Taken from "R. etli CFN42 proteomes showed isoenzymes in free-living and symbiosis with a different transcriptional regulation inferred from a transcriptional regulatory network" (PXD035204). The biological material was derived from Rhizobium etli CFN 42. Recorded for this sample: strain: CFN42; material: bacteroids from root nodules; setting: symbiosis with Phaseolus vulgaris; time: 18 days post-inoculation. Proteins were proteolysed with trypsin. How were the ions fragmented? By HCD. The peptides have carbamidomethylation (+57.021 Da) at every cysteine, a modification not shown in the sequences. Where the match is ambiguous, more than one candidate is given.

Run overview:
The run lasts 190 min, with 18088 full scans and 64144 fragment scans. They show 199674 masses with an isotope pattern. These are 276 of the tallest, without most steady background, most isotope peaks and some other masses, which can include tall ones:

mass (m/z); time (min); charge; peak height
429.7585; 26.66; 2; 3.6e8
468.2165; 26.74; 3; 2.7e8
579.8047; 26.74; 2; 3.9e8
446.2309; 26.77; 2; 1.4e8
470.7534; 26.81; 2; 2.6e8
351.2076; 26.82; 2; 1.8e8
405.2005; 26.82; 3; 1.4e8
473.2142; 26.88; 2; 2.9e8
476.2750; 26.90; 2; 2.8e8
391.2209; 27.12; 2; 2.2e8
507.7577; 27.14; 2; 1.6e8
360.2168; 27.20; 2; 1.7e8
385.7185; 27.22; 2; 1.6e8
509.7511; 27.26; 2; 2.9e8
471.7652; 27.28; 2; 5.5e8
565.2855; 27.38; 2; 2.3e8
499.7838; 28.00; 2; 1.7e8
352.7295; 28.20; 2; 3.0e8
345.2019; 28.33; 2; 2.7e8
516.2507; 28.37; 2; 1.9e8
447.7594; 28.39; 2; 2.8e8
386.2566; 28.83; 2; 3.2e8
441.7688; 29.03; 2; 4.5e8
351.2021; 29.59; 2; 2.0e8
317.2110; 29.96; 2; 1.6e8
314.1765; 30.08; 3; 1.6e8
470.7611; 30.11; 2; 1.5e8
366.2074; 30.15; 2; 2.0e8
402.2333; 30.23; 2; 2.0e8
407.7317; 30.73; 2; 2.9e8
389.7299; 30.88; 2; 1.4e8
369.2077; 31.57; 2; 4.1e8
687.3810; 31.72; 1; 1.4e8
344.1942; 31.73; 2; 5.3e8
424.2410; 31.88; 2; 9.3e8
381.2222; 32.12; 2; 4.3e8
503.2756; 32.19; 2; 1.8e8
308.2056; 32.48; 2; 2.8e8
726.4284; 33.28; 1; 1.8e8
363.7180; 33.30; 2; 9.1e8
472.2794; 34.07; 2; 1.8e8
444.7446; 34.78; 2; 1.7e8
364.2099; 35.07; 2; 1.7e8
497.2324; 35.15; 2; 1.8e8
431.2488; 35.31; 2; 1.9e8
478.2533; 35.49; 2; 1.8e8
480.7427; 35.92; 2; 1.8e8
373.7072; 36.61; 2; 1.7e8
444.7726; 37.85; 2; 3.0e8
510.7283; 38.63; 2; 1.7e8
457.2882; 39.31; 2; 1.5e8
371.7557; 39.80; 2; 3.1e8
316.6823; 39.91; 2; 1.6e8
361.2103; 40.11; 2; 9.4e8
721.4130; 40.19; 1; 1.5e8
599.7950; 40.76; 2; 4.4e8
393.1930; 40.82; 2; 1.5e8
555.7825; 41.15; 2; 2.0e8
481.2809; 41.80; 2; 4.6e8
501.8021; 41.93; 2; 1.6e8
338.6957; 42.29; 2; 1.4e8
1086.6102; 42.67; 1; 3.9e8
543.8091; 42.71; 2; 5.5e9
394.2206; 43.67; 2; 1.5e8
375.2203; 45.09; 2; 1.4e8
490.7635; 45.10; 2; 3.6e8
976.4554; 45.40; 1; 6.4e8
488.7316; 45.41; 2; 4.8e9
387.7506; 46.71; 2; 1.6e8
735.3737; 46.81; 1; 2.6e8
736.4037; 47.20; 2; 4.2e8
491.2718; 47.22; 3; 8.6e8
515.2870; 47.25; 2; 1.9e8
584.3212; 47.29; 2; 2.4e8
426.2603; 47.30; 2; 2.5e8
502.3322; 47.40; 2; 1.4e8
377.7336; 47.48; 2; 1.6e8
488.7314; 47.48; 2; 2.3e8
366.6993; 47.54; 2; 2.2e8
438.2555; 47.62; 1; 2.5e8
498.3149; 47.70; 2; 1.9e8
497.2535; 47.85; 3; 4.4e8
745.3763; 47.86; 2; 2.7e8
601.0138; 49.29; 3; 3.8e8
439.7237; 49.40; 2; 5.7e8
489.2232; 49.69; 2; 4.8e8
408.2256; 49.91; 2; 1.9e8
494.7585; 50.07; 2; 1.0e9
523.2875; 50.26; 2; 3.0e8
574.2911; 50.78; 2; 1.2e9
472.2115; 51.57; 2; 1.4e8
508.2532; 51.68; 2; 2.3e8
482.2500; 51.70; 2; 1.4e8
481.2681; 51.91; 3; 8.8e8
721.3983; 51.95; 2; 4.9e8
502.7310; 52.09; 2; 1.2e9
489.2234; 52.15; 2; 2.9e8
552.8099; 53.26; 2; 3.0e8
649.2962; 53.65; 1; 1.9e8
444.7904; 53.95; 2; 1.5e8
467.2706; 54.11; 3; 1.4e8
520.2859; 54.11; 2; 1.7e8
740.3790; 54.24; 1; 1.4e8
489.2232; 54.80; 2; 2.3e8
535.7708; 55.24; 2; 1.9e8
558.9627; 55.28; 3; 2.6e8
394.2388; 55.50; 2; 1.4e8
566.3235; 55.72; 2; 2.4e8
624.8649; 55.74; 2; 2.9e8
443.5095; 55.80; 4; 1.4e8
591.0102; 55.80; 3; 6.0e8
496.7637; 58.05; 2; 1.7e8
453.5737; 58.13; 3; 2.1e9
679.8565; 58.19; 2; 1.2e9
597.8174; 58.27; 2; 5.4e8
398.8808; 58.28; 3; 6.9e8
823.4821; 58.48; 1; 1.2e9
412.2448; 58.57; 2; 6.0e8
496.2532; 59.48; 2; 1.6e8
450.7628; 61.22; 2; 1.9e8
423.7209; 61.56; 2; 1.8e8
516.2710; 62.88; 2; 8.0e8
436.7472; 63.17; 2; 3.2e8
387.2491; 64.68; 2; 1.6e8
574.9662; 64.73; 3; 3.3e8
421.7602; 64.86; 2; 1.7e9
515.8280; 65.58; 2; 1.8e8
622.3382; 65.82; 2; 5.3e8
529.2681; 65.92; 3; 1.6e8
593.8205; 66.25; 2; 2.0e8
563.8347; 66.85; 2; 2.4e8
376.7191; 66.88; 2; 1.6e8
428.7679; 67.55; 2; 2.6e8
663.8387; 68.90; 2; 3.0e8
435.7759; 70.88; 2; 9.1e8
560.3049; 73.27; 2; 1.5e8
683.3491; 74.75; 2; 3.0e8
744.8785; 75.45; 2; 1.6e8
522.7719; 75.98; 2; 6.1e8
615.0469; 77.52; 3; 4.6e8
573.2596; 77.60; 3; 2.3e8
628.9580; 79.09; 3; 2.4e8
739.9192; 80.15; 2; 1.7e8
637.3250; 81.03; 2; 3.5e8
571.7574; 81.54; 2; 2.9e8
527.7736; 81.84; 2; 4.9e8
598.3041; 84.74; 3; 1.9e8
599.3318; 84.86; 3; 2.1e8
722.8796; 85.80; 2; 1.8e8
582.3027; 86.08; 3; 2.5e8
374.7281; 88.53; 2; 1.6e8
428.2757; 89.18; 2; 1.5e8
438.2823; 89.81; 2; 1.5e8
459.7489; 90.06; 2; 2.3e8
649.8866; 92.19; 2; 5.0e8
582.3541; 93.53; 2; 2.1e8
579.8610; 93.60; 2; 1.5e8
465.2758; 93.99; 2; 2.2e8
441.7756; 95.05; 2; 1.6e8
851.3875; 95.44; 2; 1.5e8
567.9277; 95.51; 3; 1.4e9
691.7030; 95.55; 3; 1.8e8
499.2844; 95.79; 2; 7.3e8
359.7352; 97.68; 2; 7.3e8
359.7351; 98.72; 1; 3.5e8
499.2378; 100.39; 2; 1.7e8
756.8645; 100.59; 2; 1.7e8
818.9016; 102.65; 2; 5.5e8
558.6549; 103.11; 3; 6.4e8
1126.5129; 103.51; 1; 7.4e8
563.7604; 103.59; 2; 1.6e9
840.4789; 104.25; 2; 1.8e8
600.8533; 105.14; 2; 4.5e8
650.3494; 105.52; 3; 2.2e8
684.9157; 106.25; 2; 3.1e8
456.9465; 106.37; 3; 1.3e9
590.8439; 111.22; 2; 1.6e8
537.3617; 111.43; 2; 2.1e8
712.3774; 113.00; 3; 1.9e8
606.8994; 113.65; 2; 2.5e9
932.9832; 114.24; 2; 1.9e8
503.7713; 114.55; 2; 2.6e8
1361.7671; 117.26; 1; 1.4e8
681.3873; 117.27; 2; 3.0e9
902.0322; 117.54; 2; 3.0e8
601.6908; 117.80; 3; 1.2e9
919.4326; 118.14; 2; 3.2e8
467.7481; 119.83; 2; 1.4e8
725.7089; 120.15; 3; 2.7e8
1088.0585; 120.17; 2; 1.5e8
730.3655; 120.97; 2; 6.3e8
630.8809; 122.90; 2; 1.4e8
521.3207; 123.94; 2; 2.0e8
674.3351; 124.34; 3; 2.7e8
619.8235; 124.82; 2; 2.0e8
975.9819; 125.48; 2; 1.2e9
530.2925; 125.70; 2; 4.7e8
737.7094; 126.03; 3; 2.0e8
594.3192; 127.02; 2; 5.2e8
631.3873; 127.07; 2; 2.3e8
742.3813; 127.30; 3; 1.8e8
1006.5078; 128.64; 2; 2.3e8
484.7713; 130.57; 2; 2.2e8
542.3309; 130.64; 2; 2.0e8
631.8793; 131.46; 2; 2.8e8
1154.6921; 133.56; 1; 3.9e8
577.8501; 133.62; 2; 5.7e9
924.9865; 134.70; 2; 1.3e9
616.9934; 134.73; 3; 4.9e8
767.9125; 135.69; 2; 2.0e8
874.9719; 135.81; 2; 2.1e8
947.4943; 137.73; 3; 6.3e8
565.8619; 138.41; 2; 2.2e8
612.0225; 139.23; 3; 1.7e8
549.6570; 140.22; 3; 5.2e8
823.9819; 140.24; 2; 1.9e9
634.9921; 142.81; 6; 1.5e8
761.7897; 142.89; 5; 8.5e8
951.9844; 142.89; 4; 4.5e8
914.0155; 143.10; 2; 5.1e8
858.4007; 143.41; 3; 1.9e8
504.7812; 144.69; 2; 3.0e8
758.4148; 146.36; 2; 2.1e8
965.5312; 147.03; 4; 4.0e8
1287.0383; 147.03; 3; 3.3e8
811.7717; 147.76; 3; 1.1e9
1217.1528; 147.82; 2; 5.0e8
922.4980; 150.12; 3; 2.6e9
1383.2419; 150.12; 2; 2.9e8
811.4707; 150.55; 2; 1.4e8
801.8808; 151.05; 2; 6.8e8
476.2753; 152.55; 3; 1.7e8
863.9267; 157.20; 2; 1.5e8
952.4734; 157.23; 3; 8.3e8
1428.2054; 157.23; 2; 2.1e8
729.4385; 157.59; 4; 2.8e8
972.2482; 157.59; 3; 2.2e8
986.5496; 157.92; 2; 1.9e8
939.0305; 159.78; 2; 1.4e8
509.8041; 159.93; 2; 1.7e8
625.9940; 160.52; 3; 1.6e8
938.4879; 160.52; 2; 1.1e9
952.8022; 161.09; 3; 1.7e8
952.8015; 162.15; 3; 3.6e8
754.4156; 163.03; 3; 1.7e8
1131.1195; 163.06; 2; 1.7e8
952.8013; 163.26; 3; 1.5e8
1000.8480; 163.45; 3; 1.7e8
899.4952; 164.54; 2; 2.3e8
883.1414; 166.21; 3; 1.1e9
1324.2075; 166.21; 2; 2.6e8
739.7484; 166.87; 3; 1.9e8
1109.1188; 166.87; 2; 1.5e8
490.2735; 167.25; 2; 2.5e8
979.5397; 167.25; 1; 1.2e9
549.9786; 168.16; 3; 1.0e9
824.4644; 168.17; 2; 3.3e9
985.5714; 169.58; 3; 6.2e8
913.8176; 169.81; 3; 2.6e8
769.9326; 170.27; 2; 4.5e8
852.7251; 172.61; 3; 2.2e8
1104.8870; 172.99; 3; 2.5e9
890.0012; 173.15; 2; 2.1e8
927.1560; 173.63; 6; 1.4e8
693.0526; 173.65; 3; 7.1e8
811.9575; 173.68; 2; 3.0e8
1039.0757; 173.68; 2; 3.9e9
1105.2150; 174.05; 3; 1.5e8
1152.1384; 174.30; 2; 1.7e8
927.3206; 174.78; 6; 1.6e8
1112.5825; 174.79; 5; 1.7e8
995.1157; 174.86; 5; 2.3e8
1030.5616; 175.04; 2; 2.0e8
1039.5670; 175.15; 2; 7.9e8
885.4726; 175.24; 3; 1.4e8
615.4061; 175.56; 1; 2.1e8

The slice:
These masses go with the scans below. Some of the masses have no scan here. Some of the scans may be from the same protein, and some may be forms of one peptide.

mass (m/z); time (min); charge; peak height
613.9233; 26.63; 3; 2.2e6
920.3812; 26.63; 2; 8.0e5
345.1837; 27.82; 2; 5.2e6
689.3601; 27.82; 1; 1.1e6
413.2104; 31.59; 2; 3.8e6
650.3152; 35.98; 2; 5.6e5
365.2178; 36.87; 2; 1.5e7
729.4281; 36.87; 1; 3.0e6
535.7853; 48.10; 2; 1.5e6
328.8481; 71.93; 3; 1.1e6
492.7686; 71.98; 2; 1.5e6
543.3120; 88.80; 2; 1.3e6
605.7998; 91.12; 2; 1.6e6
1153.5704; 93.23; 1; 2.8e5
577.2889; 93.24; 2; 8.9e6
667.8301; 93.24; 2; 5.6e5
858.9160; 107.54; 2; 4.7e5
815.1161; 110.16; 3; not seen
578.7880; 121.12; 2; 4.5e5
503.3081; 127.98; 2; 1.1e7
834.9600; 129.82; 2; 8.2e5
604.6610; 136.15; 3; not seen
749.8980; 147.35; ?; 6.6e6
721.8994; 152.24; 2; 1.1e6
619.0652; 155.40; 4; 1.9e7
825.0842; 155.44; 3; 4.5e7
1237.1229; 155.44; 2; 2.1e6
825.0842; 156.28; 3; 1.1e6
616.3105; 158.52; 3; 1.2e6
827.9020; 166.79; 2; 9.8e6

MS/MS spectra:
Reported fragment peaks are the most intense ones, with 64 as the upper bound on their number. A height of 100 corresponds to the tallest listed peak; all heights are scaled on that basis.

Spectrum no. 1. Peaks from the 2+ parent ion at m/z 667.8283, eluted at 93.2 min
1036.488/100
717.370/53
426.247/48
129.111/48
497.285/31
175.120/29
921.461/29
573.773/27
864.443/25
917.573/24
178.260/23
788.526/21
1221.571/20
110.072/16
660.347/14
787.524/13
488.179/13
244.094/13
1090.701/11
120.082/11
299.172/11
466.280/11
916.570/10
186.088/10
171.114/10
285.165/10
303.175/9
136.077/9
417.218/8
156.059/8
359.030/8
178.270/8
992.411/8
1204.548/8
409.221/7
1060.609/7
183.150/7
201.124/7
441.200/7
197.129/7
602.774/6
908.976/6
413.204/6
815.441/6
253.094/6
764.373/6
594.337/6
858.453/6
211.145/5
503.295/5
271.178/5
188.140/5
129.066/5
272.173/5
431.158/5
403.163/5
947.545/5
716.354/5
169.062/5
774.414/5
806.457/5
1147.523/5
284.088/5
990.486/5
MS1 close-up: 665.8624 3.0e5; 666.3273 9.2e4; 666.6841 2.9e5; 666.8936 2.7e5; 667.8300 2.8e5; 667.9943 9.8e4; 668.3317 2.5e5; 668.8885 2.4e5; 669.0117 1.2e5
Ion assignments: 175.120 [y1], 272.173 [y2], 426.247 [y4], 497.285 [y5], 660.347 [y6], 717.370 [y7], 864.443 [y8], 921.461 [y9], 1036.488 [y10], 1221.571 [y12], 171.114 [b2], 299.172 [b3], 409.221 [y4-NH3], 1147.523 [y11-NH3], 573.773 [y11-H2O++], 1204.548 [y12-NH3], 602.774 [y12-NH3++], 271.178 [a3], 186.088 [GQ internal], 244.094 [QD internal], 120.082 [imm. F], 136.077 [imm. Y]
Best match: IGQDGFGYAPGPR
P(correct): 99%
Other candidates: none close
From: UDP-3-O-acylglucosamine N-acyltransferase (lpxD, Q2K8X9)

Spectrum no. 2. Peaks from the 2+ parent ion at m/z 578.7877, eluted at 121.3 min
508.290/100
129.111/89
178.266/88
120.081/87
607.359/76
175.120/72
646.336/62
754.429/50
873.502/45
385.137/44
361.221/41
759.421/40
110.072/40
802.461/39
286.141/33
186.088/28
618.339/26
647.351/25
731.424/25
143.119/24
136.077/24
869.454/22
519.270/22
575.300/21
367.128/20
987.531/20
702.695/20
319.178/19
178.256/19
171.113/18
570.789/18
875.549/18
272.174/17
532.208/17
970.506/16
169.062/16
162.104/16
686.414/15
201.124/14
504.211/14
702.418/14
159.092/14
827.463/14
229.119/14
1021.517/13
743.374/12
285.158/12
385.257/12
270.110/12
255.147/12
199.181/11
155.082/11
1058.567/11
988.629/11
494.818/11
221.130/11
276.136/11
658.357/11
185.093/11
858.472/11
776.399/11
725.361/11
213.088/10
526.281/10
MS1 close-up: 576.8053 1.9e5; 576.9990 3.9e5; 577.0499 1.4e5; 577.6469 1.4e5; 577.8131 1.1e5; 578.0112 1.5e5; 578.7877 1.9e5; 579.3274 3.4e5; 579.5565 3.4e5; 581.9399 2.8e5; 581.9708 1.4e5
Ion assignments: 175.120 [y1], 361.221 [y3], 508.290 [y4], 607.359 [y5], 754.429 [y6], 869.454 [y7], 970.506 [y8], 169.062 [b2-H2O], 270.110 [b3-H2O], 385.137 [b4-H2O], 532.208 [b5-H2O], 120.081 [imm. F]
Best match: EGTDFVFSVR
P(correct): 99%
Other candidates: none close
From: histidine kinase (RHE_CH00030, Q2KE73)
Looks chimeric with: VADLLATAMPR, charge 2, m/z 579.32; its peaks: 171.113 [b2], 272.174 [y2], 286.141 [b3], 575.300 [y5], 646.336 [y6], 759.421 [y7], 987.531 [y9], 1058.567 [y10]

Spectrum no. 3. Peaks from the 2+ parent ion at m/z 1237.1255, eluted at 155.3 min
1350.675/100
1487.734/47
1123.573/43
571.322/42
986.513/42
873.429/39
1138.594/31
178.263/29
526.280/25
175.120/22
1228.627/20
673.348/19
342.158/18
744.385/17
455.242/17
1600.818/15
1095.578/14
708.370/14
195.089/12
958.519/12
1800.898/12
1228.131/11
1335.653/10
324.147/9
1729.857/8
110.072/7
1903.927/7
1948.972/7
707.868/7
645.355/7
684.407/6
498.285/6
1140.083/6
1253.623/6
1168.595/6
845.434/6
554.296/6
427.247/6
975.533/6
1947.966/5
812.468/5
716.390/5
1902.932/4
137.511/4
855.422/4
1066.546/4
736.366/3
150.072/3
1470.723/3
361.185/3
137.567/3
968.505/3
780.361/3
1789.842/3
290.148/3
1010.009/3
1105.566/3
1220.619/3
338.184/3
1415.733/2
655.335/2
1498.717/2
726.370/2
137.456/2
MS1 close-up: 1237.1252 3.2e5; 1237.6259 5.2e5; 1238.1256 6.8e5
Ion assignments: 175.120 [y1], 290.148 [y2], 361.185 [y3], 571.322 [y5], 684.407 [y6], 812.468 [y7], 975.533 [y8], 1138.594 [y9], 1253.623 [y10], 1350.675 [y11], 1487.734 [y12], 1600.818 [y13], 1729.857 [y14], 1800.898 [y15], 1947.966 [y16], 1010.009 [y17++], 1066.546 [y18++], 1140.083 [y19++], 1168.595 [y20++], 195.089 [b2], 342.158 [b3], 455.242 [b4], 526.280 [b5], 673.348 [b6], 744.385 [b7], 873.429 [b8], 986.513 [b9], 1123.573 [b10], 1220.619 [b11], 1335.653 [b12], 1498.717 [b13], 1789.842 [b15], 1902.932 [b16], 554.296 [y5-NH3], 324.147 [b3-H2O], 655.335 [b6-H2O], 726.370 [b7-H2O], 855.422 [b8-H2O], 968.505 [b9-H2O], 1105.566 [b10-H2O], 427.247 [a4], 498.285 [a5], 645.355 [a6], 716.390 [a7], 845.434 [a8], 958.519 [a9], 1095.578 [a10], 1470.723 [a13], 780.361 [PDYYQI internal], 110.072 [imm. H], 1903.927 [b16 iso1], 1948.972 [y16 iso1]
Best match: HGFLAFAEIHPDYYQIPLADR
P(correct): 99%
Other candidates: none close
From: Ribonuclease E (rne, Q2K9P2)

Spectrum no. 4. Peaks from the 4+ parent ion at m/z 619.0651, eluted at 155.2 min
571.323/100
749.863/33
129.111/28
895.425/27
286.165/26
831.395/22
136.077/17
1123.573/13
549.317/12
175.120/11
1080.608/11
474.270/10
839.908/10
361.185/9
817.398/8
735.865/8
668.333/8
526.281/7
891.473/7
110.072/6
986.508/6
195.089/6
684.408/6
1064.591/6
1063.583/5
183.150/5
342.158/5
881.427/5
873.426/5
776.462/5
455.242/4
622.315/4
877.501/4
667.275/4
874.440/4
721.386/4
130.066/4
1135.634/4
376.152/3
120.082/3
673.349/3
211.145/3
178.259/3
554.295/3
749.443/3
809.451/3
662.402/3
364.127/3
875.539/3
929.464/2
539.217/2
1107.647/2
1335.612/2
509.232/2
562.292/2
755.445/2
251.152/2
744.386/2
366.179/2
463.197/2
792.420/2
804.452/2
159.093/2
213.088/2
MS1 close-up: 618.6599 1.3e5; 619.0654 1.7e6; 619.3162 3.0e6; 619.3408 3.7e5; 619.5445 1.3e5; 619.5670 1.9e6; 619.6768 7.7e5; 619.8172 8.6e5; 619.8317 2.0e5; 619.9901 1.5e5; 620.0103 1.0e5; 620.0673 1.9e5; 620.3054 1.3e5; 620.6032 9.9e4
Same neutral mass as scan 3, in a different charge state and at about the same time. The peaks in common include scan 3's b7, b8, b9, b10, y1, y3, y5 and y6.
Ion assignments: 175.120 [y1], 361.185 [y3], 474.270 [y4], 571.323 [y5], 286.165 [y5++], 684.408 [y6], 195.089 [b2], 342.158 [b3], 455.242 [b4], 526.281 [b5], 673.349 [b6], 744.386 [b7], 873.426 [b8], 986.508 [b9], 1123.573 [b10], 562.292 [b10++], 668.333 [b12++], 749.863 [b13++], 831.395 [b14++], 895.425 [b15++], 554.295 [y5-NH3], 735.865 [y12-NH3++], 183.150 [IP-CO internal], 211.145 [IP internal], 213.088 [PD internal], 251.152 [IH internal], 376.152 [PDY internal], 539.217 [PDYY internal], 667.275 [PDYYQ internal], 110.072 [imm. H], 120.082 [imm. F], 136.077 [imm. Y]
Best match: HGFLAFAEIHPDYYQIPLADR
P(correct): 99%
Other candidates: none close
From: Ribonuclease E (rne, Q2K9P2)

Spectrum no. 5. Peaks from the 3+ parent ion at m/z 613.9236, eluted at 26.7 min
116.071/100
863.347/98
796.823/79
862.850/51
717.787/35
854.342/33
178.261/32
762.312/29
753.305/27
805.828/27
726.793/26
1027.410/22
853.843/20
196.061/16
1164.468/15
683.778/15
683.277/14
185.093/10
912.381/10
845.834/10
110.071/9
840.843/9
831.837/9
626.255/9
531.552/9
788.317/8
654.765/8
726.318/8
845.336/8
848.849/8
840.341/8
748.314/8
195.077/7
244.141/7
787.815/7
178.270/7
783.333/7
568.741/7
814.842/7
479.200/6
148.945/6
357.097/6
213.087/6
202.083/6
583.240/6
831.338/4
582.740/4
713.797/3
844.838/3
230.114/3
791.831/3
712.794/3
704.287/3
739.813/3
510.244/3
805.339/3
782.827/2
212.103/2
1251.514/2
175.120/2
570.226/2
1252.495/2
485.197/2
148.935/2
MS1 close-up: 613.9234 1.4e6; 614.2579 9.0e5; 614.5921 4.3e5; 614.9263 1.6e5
Ion assignments: 116.071 [y1], 230.114 [y2], 244.141 [b2], 510.244 [b4], 726.318 [b6], 912.381 [b8], 1027.410 [b9], 1164.468 [b10], 582.740 [b10++], 1251.514 [b11], 626.255 [b11++], 654.765 [b12++], 683.277 [b13++], 726.793 [b14++], 762.312 [b15++], 805.828 [b16++], 862.850 [b17++], 212.103 [y2-H2O], 213.087 [y2-NH3], 717.787 [b14-H2O++], 753.305 [b15-H2O++], 796.823 [b16-H2O++], 853.843 [b17-H2O++], 854.342 [b17-NH3++], 202.083 [SN internal], 110.071 [imm. H], 683.778 [b13++ iso1], 863.347 [b17++ iso1]
Best match: SRHESEGEDHSGGSASNP
P(correct): 99%
Other candidates: none close
From: Hypothetical conserved protein (RHE_CH01073, Q2KBA5)

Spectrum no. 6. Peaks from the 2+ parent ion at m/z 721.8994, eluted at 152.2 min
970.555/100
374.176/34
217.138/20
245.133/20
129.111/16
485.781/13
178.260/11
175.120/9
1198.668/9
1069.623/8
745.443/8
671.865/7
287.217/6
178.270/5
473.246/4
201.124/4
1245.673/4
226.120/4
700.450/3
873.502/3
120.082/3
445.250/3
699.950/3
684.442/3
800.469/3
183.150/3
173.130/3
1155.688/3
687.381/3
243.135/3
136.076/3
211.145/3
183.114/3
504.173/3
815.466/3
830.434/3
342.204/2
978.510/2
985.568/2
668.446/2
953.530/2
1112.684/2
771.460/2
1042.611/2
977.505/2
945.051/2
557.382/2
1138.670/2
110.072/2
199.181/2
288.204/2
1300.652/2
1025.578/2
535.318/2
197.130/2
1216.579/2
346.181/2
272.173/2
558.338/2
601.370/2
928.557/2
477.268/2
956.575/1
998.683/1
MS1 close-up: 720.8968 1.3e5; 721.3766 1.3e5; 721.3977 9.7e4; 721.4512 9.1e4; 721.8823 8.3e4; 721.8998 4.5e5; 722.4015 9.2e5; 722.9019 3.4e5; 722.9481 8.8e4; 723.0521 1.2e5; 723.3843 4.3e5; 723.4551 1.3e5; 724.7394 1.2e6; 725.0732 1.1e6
Ion assignments: 175.120 [y1], 288.204 [y2], 557.382 [y5], 745.443 [y7], 873.502 [y8], 970.555 [y9], 485.781 [y9++], 1069.623 [y10], 535.318 [y10++], 1198.668 [y11], 245.133 [b2], 374.176 [b3], 473.246 [b4], 953.530 [y9-NH3], 477.268 [y9-NH3++], 217.138 [a2], 346.181 [a3], 445.250 [a4], 197.130 [VP internal], 226.120 [PQ internal], 243.135 [LE internal], 342.204 [LEV internal]
Best match: MLEVPQGMGVILR
P(correct): 99%
Other candidates: none close
From: Ribonuclease E (rne, Q2K9P2)

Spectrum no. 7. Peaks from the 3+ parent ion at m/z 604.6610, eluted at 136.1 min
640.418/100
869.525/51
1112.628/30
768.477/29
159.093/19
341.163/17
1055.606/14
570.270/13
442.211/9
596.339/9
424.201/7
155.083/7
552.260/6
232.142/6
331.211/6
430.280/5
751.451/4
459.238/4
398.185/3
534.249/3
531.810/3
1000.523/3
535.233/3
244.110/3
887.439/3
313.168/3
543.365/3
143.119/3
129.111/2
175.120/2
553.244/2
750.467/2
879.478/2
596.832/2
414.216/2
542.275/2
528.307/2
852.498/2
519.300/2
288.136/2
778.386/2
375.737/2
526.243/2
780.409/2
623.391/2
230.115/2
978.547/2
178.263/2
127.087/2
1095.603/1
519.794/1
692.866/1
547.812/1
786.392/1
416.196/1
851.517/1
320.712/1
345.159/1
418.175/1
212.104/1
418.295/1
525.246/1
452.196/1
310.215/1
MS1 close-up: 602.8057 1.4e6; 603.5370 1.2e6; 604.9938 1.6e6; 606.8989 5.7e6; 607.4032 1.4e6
Ion assignments: 175.120 [y1], 786.392 [y7], 887.439 [y8], 1000.523 [y9], 692.866 [y13++], 143.119 [a2]
Best match: GLSGLGDLVLTATSHQSR
P(correct): 90%
Other candidates: none close
From: Glycerol-3-phosphate dehydrogenase [NAD(P)+] (gpsA, Q2K3D8)

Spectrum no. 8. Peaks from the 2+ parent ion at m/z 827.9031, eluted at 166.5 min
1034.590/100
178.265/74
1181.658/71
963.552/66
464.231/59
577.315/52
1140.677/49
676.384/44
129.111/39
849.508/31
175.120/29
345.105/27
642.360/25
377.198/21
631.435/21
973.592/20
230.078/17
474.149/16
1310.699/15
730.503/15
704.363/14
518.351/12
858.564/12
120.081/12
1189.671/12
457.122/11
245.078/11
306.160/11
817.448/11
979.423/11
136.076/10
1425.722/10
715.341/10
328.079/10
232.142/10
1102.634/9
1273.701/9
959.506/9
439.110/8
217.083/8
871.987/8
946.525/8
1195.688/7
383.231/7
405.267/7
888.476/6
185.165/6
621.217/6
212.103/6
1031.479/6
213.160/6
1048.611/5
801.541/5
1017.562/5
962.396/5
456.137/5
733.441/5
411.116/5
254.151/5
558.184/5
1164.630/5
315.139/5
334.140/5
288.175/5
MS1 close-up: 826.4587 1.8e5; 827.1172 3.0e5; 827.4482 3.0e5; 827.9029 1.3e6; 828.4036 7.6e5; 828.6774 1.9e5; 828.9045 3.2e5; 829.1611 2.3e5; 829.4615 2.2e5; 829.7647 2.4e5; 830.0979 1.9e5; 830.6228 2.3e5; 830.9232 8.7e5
Ion assignments: nothing assigned
Best match: no confident match

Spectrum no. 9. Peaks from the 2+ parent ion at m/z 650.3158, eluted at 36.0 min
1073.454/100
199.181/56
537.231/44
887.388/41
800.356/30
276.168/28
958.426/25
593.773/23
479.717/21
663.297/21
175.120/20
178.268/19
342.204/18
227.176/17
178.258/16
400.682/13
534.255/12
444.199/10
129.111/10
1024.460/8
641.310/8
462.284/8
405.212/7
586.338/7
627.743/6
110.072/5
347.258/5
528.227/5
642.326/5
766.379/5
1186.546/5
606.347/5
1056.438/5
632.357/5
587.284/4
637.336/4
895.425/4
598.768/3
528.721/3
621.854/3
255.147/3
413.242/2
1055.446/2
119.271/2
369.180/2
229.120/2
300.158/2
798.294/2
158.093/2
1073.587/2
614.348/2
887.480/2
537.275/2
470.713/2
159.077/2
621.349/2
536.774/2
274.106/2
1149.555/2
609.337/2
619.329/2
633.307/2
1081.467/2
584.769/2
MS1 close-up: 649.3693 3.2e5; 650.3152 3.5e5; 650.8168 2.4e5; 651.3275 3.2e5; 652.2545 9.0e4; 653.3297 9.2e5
Ion assignments: 175.120 [y1], 276.168 [y2], 405.212 [y3], 534.255 [y4], 663.297 [y5], 800.356 [y6], 400.682 [y6++], 887.388 [y7], 444.199 [y7++], 958.426 [y8], 479.717 [y8++], 1073.454 [y9], 537.231 [y9++], 1186.546 [y10], 593.773 [y10++], 227.176 [b2], 342.204 [b3], 413.242 [b4], 637.336 [b6], 766.379 [b7], 895.425 [b8], 1024.460 [b9], 158.093 [y1-NH3], 470.713 [y8-H2O++], 1055.446 [y9-H2O], 528.227 [y9-H2O++], 528.721 [y9-NH3++], 584.769 [y10-H2O++], 199.181 [a2], 609.337 [a6], 641.310 [precursor-H2O++], 159.077 [AS internal], 229.120 [ID internal], 274.106 [DAS internal], 300.158 [IDA internal], 110.072 [imm. H]
Best match: LIDASHEEETR
P(correct): 99%
Other candidates: none close
From: Ribonuclease E (rne, Q2K9P2)

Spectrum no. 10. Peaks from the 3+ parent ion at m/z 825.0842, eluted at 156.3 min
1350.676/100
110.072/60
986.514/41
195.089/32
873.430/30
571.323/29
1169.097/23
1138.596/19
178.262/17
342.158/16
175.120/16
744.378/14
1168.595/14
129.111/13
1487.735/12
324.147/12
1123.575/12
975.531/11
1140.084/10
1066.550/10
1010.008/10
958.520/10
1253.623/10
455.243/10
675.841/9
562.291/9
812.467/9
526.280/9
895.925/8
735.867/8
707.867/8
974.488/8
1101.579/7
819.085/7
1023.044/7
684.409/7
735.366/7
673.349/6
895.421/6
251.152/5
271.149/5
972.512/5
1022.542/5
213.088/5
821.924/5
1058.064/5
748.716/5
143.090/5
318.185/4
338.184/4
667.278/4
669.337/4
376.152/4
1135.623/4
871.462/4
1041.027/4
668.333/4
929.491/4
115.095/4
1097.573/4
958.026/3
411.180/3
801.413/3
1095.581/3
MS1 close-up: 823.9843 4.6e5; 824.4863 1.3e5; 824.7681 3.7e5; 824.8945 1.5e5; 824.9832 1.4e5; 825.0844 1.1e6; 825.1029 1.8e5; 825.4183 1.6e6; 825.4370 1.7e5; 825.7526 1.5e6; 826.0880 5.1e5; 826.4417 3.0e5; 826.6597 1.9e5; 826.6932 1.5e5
The same neutral mass as scan 4, in a different charge state. The peaks in common include scan 4's b9, b10, b10++, b12++, b15++, y1, y5 and y6.
Ion assignments: 175.120 [y1], 571.323 [y5], 684.409 [y6], 812.467 [y7], 975.531 [y8], 1138.596 [y9], 1253.623 [y10], 1350.676 [y11], 675.841 [y11++], 1487.735 [y12], 974.488 [y16++], 1010.008 [y17++], 1066.550 [y18++], 1140.084 [y19++], 1168.595 [y20++], 195.089 [b2], 342.158 [b3], 455.243 [b4], 526.280 [b5], 673.349 [b6], 873.430 [b8], 986.514 [b9], 1123.575 [b10], 562.291 [b10++], 668.333 [b12++], 895.421 [b15++], 735.366 [y12-H2O++], 324.147 [b3-H2O], 958.520 [a9], 1095.581 [a10], 819.085 [precursor-H2O+++], 213.088 [PD internal], 251.152 [IH internal], 318.185 [GFL internal], 376.152 [PDY internal], 667.278 [PDYYQ internal], 110.072 [imm. H], 735.867 [y12-H2O++ iso1], 895.925 [b15++ iso1], 1169.097 [y20++ iso1]
Best match: HGFLAFAEIHPDYYQIPLADR
P(correct): 99%
Other candidates: none close
From: Ribonuclease E (rne, Q2K9P2)

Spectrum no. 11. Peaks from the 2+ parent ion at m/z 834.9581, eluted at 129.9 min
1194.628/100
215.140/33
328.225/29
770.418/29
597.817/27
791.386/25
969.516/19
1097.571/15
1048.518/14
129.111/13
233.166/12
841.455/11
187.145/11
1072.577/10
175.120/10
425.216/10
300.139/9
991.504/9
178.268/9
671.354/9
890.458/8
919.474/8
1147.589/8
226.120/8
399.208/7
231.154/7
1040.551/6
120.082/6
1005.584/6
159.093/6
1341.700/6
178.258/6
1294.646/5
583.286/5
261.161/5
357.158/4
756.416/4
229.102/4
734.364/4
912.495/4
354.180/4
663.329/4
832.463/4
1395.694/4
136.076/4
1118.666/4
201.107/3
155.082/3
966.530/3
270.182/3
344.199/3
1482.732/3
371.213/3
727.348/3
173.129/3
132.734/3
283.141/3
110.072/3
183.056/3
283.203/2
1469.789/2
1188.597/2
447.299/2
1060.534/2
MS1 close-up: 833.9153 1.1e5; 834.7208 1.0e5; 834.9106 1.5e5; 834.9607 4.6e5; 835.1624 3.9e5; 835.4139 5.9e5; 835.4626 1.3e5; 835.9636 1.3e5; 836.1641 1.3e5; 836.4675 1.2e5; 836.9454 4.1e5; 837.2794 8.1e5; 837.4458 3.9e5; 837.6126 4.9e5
Ion assignments: 175.120 [y1], 770.418 [y7], 841.455 [y8], 912.495 [y9], 969.516 [y10], 1040.551 [y11], 1097.571 [y12], 1194.628 [y13], 597.817 [y13++], 1341.700 [y14], 671.354 [y14++], 215.140 [b2], 328.225 [b3], 187.145 [a2], 155.082 [PG internal], 226.120 [PGA internal], 233.166 [LF-CO internal], 261.161 [LF internal], 283.141 [PGAG internal], 354.180 [PGAGA internal], 425.216 [PGAGAA internal], 120.082 [imm. F]
Best match: TLLFPGAGAAPVAEQAR
P(correct): 99%
Other candidates: none close
From: Hypothetical conserved protein (RHE_CH01073, Q2KBA5)

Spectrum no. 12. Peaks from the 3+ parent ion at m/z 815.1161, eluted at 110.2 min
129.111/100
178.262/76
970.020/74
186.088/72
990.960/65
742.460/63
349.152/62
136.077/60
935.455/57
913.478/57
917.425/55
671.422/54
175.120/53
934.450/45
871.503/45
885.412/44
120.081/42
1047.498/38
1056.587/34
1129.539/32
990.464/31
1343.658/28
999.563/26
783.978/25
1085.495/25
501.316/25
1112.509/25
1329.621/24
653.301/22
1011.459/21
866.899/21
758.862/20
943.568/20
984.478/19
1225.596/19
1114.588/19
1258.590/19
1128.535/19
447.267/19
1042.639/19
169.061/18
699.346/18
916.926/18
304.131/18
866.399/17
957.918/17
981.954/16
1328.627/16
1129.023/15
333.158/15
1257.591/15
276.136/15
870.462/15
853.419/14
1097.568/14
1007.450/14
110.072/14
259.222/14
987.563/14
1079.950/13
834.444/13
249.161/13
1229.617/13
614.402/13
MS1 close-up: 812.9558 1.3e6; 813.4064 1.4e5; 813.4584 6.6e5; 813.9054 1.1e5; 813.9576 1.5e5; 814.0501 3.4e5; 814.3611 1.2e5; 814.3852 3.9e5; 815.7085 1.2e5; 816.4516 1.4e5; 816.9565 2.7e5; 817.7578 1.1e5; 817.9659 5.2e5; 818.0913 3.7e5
Ion assignments: nothing assigned
Best match: unknown

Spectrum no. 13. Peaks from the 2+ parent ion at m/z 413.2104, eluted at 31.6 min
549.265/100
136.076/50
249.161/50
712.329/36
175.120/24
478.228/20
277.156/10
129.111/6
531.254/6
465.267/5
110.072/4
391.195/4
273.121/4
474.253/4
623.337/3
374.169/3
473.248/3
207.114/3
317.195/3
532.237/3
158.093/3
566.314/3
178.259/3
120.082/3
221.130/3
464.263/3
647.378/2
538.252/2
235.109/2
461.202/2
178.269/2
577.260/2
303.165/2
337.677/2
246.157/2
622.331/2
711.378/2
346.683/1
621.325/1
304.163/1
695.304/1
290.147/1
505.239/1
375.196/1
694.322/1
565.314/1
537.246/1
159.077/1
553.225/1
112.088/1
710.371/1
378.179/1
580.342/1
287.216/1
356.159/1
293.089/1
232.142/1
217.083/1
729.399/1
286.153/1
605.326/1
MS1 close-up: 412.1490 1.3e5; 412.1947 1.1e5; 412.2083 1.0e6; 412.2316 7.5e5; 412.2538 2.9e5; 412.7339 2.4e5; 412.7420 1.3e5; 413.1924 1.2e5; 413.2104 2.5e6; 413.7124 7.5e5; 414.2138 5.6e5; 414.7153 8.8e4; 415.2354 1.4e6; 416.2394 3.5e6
Ion assignments: 175.120 [y1], 290.147 [y2], 391.195 [y3], 478.228 [y4], 549.265 [y5], 712.329 [y6], 277.156 [b2], 158.093 [y1-NH3], 273.121 [y2-NH3], 374.169 [y3-NH3], 461.202 [y4-NH3], 531.254 [y5-H2O], 532.237 [y5-NH3], 694.322 [y6-H2O], 695.304 [y6-NH3], 249.161 [a2], 159.077 [AS internal], 207.114 [YA-CO internal], 217.083 [TD internal], 235.109 [YA internal], 112.088 [imm. R-NH3], 136.076 [imm. Y]
Best match: LYASTDR
P(correct): 99%
Other candidates: none close
From: Glycerol-3-phosphate dehydrogenase [NAD(P)+] (gpsA, Q2K3D8)

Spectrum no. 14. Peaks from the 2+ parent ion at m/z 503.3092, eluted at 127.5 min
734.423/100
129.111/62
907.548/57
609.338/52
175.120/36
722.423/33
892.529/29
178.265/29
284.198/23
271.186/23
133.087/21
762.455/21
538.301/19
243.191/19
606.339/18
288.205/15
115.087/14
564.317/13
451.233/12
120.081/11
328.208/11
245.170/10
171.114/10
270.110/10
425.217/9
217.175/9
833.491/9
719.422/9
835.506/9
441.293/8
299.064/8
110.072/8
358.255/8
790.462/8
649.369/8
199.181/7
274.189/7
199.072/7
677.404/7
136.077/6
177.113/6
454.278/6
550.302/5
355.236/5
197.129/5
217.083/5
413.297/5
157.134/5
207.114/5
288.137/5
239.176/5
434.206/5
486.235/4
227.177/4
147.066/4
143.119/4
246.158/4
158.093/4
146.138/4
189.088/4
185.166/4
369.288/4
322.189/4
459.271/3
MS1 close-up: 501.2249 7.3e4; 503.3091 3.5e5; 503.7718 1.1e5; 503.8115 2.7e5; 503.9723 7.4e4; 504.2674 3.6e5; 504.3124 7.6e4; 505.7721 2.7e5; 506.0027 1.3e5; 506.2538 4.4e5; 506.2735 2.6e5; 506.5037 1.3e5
Ion assignments: 175.120 [y1], 425.217 [y3], 538.301 [y4], 609.338 [y5], 722.423 [y6], 835.506 [y7], 892.529 [y8], 171.114 [b2], 284.198 [b3], 158.093 [y1-NH3], 143.119 [a2], 355.236 [GLLA internal], 136.077 [imm. Y]
Best match: IGLLAISYR
P(correct): 99%
Other candidates: none close
From: Hypothetical conserved protein (RHE_CH01073, Q2KBA5)

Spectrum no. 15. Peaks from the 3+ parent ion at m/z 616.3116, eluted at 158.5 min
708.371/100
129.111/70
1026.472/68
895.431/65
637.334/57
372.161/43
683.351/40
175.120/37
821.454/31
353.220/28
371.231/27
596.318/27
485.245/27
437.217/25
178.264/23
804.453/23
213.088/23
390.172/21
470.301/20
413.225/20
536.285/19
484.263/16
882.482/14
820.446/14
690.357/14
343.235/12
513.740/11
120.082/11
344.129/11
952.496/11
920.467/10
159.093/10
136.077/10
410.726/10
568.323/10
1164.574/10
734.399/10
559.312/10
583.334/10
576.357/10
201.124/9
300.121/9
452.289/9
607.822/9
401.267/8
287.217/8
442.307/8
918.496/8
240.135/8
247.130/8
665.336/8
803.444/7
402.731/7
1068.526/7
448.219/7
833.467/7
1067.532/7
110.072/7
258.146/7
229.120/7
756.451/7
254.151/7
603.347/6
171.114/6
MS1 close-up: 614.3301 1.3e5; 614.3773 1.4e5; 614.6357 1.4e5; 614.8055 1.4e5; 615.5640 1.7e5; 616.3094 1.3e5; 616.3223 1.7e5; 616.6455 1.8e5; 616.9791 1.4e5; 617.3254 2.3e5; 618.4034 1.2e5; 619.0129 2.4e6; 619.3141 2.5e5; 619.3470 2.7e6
Ion assignments: 175.120 [y1], 437.217 [y3], 536.285 [y4], 637.334 [y5], 708.371 [y6], 821.454 [y7], 952.496 [y8], 1067.532 [y9], 1164.574 [y10], 596.318 [b6], 683.351 [b7], 895.431 [b9], 448.219 [b9++], 1026.472 [b10], 513.740 [b10++], 690.357 [y6-H2O], 803.444 [y7-H2O], 665.336 [b7-H2O], 568.323 [a6], 171.114 [GI internal], 201.124 [IS internal], 213.088 [PD internal], 240.135 [GIS-H2O internal], 258.146 [GIS internal], 300.121 [SPD internal], 344.129 [PDM internal], 120.082 [imm. F], 1068.526 [y9 iso1]
Best match: DRGPGISPDMIATVFDR
P(correct): 99%
Other candidates: none close
From: histidine kinase (RHE_CH00030, Q2KE73)

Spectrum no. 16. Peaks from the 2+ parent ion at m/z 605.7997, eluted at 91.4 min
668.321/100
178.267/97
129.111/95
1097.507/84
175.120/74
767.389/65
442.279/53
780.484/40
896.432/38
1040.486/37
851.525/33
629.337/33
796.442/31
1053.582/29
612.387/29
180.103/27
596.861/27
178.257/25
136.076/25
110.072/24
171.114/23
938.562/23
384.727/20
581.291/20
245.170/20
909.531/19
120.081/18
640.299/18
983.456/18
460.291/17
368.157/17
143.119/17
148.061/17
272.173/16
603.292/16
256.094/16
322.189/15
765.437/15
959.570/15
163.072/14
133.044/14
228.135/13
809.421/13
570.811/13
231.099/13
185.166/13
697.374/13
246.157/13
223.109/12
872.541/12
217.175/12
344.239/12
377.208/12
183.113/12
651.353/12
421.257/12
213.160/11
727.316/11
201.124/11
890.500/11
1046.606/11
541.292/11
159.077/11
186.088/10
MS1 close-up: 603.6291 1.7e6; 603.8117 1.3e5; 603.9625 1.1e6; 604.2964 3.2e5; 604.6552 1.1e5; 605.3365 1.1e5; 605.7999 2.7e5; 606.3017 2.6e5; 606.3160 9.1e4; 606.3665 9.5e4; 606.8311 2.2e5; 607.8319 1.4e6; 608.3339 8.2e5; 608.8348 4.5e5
Ion assignments: 175.120 [y1], 322.189 [y2], 421.257 [y3], 581.291 [y4], 668.321 [y5], 767.389 [y6], 896.432 [y7], 983.456 [y8], 1040.486 [y9], 1097.507 [y10], 171.114 [b2], 228.135 [b3], 143.119 [a2], 120.081 [imm. F], 133.044 [imm. C(cam)]
Best match: LGGSEVSCVFR
P(correct): 99%
Other candidates: none close
From: Probable sugar ABC transporter, ATP-binding protein (RHE_PF00090, Q2JZK3)

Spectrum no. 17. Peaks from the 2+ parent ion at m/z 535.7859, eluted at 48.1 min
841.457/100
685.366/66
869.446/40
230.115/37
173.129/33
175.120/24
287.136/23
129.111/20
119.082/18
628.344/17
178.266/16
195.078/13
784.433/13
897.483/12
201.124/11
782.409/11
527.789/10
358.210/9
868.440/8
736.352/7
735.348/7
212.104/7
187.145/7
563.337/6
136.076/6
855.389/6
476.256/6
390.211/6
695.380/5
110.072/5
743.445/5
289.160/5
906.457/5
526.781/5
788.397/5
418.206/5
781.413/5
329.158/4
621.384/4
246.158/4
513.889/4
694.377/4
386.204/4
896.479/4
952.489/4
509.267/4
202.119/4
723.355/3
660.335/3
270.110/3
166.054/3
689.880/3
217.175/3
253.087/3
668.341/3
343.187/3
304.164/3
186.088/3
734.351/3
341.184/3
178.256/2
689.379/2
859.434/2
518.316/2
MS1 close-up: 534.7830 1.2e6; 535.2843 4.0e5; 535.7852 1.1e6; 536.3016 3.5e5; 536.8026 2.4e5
Ion assignments: 175.120 [y1], 304.164 [y2], 418.206 [y3], 628.344 [y5], 685.366 [y6], 343.187 [y6++], 784.433 [y7], 841.457 [y8], 230.115 [b2], 287.136 [b3], 386.204 [b4], 668.341 [y6-NH3], 952.489 [y9-NH3], 476.256 [y9-H2O++], 212.104 [b2-H2O], 270.110 [b3-NH3], 202.119 [a2], 358.210 [a4], 526.781 [precursor-H2O++], 186.088 [QG internal]
Best match: TQGVGPLNER
P(correct): 99%
Other candidates: none close
From: histidine kinase (RHE_CH00030, Q2KE73)

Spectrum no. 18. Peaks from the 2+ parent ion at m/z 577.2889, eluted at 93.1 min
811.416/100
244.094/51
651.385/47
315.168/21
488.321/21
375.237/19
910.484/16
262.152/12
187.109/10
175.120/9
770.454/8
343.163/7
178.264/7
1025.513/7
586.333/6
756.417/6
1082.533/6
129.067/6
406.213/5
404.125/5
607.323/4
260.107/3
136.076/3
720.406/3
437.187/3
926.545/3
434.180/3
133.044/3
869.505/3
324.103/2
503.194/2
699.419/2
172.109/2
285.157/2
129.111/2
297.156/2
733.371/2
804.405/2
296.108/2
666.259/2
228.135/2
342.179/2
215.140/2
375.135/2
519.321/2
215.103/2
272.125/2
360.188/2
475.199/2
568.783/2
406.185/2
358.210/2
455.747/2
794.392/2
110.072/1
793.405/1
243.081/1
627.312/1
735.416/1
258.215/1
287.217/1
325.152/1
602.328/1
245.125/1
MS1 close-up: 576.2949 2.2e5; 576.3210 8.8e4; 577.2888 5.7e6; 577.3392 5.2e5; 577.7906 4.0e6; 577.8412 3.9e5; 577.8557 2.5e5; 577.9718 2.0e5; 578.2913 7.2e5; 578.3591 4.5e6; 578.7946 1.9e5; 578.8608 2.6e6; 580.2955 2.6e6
Ion assignments: 175.120 [y1], 262.152 [y2], 375.237 [y3], 488.321 [y4], 651.385 [y5], 811.416 [y6], 406.213 [y6++], 910.484 [y7], 455.747 [y7++], 1025.513 [y8], 1082.533 [y9], 129.067 [b2], 244.094 [b3], 343.163 [b4], 503.194 [b5], 666.259 [b6], 245.125 [y2-NH3], 358.210 [y3-NH3], 793.405 [y6-H2O], 794.392 [y6-NH3], 325.152 [b4-H2O], 315.168 [a4], 475.199 [a5], 187.109 [DV-CO internal], 215.103 [DV internal], 260.107 [VC internal], 272.125 [GDV internal], 296.108 [CY-CO internal], 324.103 [CY internal], 375.135 [DVC internal], 437.187 [CYI internal], 133.044 [imm. C(cam)], 136.076 [imm. Y]
Best match: AGDVCYILSR
P(correct): 99%
Other candidates: none close
From: UDP-3-O-acylglucosamine N-acyltransferase (lpxD, Q2K8X9)

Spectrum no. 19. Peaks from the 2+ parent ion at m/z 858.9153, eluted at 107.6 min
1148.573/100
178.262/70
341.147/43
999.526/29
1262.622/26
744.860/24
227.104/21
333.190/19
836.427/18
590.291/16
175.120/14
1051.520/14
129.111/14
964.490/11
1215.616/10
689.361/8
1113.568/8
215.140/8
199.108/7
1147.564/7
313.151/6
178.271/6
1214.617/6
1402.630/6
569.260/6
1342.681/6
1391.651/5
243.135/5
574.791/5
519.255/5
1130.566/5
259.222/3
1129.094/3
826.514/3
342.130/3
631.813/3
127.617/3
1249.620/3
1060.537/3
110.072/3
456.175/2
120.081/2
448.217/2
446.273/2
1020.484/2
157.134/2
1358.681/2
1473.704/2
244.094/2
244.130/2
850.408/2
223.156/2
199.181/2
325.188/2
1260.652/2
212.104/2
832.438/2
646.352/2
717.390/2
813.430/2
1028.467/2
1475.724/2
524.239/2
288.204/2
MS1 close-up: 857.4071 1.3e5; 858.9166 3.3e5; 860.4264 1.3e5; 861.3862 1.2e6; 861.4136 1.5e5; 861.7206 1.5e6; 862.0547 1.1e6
Ion assignments: 175.120 [y1], 333.190 [y3], 448.217 [y4], 519.255 [y5], 590.291 [y6], 689.361 [y7], 836.427 [y8], 964.490 [y9], 1051.520 [y10], 1148.573 [y11], 574.791 [y11++], 1262.622 [y12], 631.813 [y12++], 1391.651 [y13], 744.860 [y14++], 569.260 [b5], 1028.467 [b9], 1130.566 [y11-H2O], 850.408 [precursor-NH3++], 199.108 [PE-CO internal], 212.104 [NP internal], 227.104 [PE internal], 244.094 [EN internal], 313.151 [PSQ internal], 341.147 [PEN internal], 342.130 [DPE internal], 456.175 [DPEN internal], 120.081 [imm. F]
Best match: LDPENPSQFVAAN(deam)GTR
P(correct): 99%
Other candidates: none close
From: Probable sugar ABC transporter, ATP-binding protein (RHE_PF00090, Q2JZK3)

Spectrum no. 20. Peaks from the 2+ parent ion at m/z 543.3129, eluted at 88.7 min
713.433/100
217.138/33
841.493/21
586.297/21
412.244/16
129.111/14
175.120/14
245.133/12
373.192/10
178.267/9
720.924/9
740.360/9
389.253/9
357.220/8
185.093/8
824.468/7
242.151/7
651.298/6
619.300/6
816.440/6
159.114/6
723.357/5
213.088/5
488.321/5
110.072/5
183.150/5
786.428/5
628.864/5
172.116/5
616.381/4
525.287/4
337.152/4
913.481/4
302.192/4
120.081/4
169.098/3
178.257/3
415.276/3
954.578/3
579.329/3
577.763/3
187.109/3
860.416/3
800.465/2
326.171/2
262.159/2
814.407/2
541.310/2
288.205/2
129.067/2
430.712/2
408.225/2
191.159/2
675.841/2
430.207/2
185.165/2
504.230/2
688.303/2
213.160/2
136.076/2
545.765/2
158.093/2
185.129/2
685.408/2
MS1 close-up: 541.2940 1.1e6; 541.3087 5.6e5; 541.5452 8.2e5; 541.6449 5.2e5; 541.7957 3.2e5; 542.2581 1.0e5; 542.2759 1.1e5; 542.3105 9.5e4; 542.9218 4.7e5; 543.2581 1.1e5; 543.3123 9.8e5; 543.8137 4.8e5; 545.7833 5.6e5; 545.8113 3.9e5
Ion assignments: 175.120 [y1], 288.205 [y2], 389.253 [y3], 488.321 [y4], 616.381 [y5], 713.433 [y6], 357.220 [y6++], 841.493 [y7], 954.578 [y8], 245.133 [b2], 373.192 [b3], 158.093 [y1-NH3], 824.468 [y7-NH3], 412.244 [y7-H2O++], 217.138 [a2], 242.151 [LQ internal]
Best match: MLQPQVTLR
P(correct): 99%
Other candidates: none close
From: Ribonuclease E (rne, Q2K9P2)

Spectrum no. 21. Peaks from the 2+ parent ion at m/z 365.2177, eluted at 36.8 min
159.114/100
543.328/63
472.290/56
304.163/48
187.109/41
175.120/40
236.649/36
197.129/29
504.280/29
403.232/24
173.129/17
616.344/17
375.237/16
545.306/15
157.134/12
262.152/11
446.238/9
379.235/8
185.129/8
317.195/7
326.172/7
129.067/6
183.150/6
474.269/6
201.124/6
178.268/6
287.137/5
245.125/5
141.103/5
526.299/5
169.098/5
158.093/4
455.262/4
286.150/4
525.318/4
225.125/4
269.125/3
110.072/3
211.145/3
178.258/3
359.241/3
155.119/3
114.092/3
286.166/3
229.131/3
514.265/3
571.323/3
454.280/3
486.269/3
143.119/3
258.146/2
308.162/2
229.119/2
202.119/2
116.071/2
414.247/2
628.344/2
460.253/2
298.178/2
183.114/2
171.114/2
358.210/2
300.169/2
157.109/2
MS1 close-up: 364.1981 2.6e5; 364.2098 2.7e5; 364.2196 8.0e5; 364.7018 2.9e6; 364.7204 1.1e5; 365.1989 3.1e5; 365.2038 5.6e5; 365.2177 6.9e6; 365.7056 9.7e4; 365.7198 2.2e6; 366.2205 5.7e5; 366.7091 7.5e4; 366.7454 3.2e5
Ion assignments: 175.120 [y1], 262.152 [y2], 375.237 [y3], 472.290 [y4], 236.649 [y4++], 543.328 [y5], 187.109 [b2], 258.146 [b3], 157.109 [y1-H2O], 158.093 [y1-NH3], 245.125 [y2-NH3], 358.210 [y3-NH3], 454.280 [y4-H2O], 455.262 [y4-NH3], 525.318 [y5-H2O], 526.299 [y5-NH3], 169.098 [b2-H2O], 159.114 [a2], 143.119 [VA-CO internal], 171.114 [VA internal], 173.129 [IS-CO internal], 183.114 [IS-H2O internal], 183.150 [PI-CO internal], 201.124 [IS internal], 211.145 [PI internal], 298.178 [PIS internal]
Best match: SVAPISR
P(correct): 85%
Other candidates: none close
From: UDP-3-O-acylglucosamine N-acyltransferase (lpxD, Q2K8X9)

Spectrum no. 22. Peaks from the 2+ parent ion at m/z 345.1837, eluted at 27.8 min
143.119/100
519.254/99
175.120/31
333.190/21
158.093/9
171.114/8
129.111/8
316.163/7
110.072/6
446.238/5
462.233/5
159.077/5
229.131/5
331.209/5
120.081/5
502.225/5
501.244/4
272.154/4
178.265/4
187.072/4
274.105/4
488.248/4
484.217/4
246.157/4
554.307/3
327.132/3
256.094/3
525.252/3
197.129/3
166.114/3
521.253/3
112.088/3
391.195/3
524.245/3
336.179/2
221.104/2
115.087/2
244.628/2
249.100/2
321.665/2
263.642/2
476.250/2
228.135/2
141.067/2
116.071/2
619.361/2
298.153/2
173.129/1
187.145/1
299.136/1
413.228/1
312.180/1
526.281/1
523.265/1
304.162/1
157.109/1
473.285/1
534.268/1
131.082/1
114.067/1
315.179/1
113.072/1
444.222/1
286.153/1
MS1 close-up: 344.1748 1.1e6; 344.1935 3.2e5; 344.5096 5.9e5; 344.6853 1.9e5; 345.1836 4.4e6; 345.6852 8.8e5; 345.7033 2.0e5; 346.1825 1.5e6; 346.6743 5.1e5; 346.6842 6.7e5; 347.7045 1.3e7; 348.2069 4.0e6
Ion assignments: 175.120 [y1], 246.157 [y2], 333.190 [y3], 462.233 [y4], 519.254 [y5], 171.114 [b2], 228.135 [b3], 157.109 [y1-H2O], 158.093 [y1-NH3], 229.131 [y2-NH3], 315.179 [y3-H2O], 316.163 [y3-NH3], 444.222 [y4-H2O], 501.244 [y5-H2O], 502.225 [y5-NH3], 143.119 [a2], 336.179 [precursor-H2O++], 131.082 [SA-CO internal], 141.067 [SA-H2O internal], 159.077 [SA internal], 187.072 [GE internal], 256.094 [GES-H2O internal], 274.105 [GES internal], 112.088 [imm. R-NH3]
Best match: GIGESAR
P(correct): 98%
Other candidates: none close
From: Glycerol-3-phosphate dehydrogenase [NAD(P)+] (gpsA, Q2K3D8)

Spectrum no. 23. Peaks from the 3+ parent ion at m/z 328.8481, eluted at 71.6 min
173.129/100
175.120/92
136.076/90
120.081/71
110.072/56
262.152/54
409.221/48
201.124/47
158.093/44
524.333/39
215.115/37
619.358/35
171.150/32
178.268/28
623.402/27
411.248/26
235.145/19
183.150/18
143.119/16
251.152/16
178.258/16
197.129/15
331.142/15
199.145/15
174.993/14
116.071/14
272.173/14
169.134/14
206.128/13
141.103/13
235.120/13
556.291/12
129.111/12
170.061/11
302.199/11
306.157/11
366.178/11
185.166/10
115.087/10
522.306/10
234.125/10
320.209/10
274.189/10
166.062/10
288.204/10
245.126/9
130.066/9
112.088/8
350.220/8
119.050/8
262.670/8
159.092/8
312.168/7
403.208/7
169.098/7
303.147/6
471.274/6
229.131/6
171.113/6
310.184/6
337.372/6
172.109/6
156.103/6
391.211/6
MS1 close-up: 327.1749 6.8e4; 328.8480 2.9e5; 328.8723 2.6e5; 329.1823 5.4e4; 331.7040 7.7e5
Ion assignments: 175.120 [y1], 262.152 [y2], 409.221 [y3], 522.306 [y4], 619.358 [y5], 310.184 [y5++], 366.178 [b3], 158.093 [y1-NH3], 245.126 [y2-NH3], 391.211 [y3-H2O], 201.124 [a2], 110.072 [imm. H], 112.088 [imm. R-NH3], 120.081 [imm. F]
Best match: DIHPIFSR
P(correct): 98%
Other candidates: none close
From: Ribonuclease E (rne, Q2K9P2)

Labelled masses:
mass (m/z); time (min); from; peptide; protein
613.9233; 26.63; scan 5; SRHESEGEDHSGGSASNP; Hypothetical conserved protein (Q2KBA5)
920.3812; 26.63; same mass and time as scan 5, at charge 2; SRHESEGEDHSGGSASNP; Hypothetical conserved protein (Q2KBA5)
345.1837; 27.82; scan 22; GIGESAR; gpsA
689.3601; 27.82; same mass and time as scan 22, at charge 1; GIGESAR; gpsA
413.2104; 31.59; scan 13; LYASTDR; gpsA
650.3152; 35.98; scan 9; LIDASHEEETR; rne
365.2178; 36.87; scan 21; SVAPISR; lpxD
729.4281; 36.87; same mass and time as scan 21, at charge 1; SVAPISR; lpxD
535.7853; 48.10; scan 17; TQGVGPLNER; histidine kinase (Q2KE73)
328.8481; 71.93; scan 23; DIHPIFSR; rne
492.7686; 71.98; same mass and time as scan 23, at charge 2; DIHPIFSR; rne
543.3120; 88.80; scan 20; MLQPQVTLR; rne
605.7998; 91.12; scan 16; LGGSEVSCVFR; Probable sugar ABC transporter, ATP-binding protein (Q2JZK3)
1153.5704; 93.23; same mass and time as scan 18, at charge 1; AGDVCYILSR; lpxD
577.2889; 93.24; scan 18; AGDVCYILSR; lpxD
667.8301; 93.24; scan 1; IGQDGFGYAPGPR; lpxD
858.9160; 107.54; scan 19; LDPENPSQFVAAN(deam)GTR; Probable sugar ABC transporter, ATP-binding protein (Q2JZK3)
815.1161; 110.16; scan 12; unassigned; -
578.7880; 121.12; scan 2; EGTDFVFSVR; histidine kinase (Q2KE73)
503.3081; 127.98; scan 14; IGLLAISYR; Hypothetical conserved protein (Q2KBA5)
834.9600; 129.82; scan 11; TLLFPGAGAAPVAEQAR; Hypothetical conserved protein (Q2KBA5)
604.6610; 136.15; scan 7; GLSGLGDLVLTATSHQSR; gpsA
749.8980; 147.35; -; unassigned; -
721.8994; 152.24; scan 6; MLEVPQGMGVILR; rne
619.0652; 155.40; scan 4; HGFLAFAEIHPDYYQIPLADR; rne
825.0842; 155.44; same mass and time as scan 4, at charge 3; HGFLAFAEIHPDYYQIPLADR; rne
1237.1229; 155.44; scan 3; HGFLAFAEIHPDYYQIPLADR; rne
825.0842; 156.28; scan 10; HGFLAFAEIHPDYYQIPLADR; rne
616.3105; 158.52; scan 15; DRGPGISPDMIATVFDR; histidine kinase (Q2KE73)
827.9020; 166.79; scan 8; unassigned; -

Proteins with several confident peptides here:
- Scans 1, 18 and 21: 3 peptides of UDP-3-O-acylglucosamine N-acyltransferase (lpxD, Q2K8X9). These scans cover residues 38-44, 47-56 and 196-208 of its 354 residues.
- Scans 2, 15 and 17: 3 peptides of histidine kinase (RHE_CH00030, Q2KE73). These scans cover residues 656-665 and 775-801 of its 860 residues.
- Scans 3, 4, 6, 9, 10, 20 and 23: 5 peptides of Ribonuclease E (rne, Q2K9P2). These scans cover residues 6-16, 66-86, 337-349, 440-447 and 457-465 of its 961 residues.
- Scans 5, 11 and 14: 3 peptides of Hypothetical conserved protein (RHE_CH01073, Q2KBA5). These scans cover residues 31-47, 101-109 and 272-289 of its 289 residues.
- Scans 7, 13 and 22: 3 peptides of Glycerol-3-phosphate dehydrogenase [NAD(P)+] (gpsA, Q2K3D8). These scans cover residues 174-180, 204-210 and 237-254 of its 327 residues.
- Scans 16 and 19: 2 peptides of Probable sugar ABC transporter, ATP-binding protein (RHE_PF00090, Q2JZK3). These scans cover residues 246-261 and 312-322 of its 355 residues.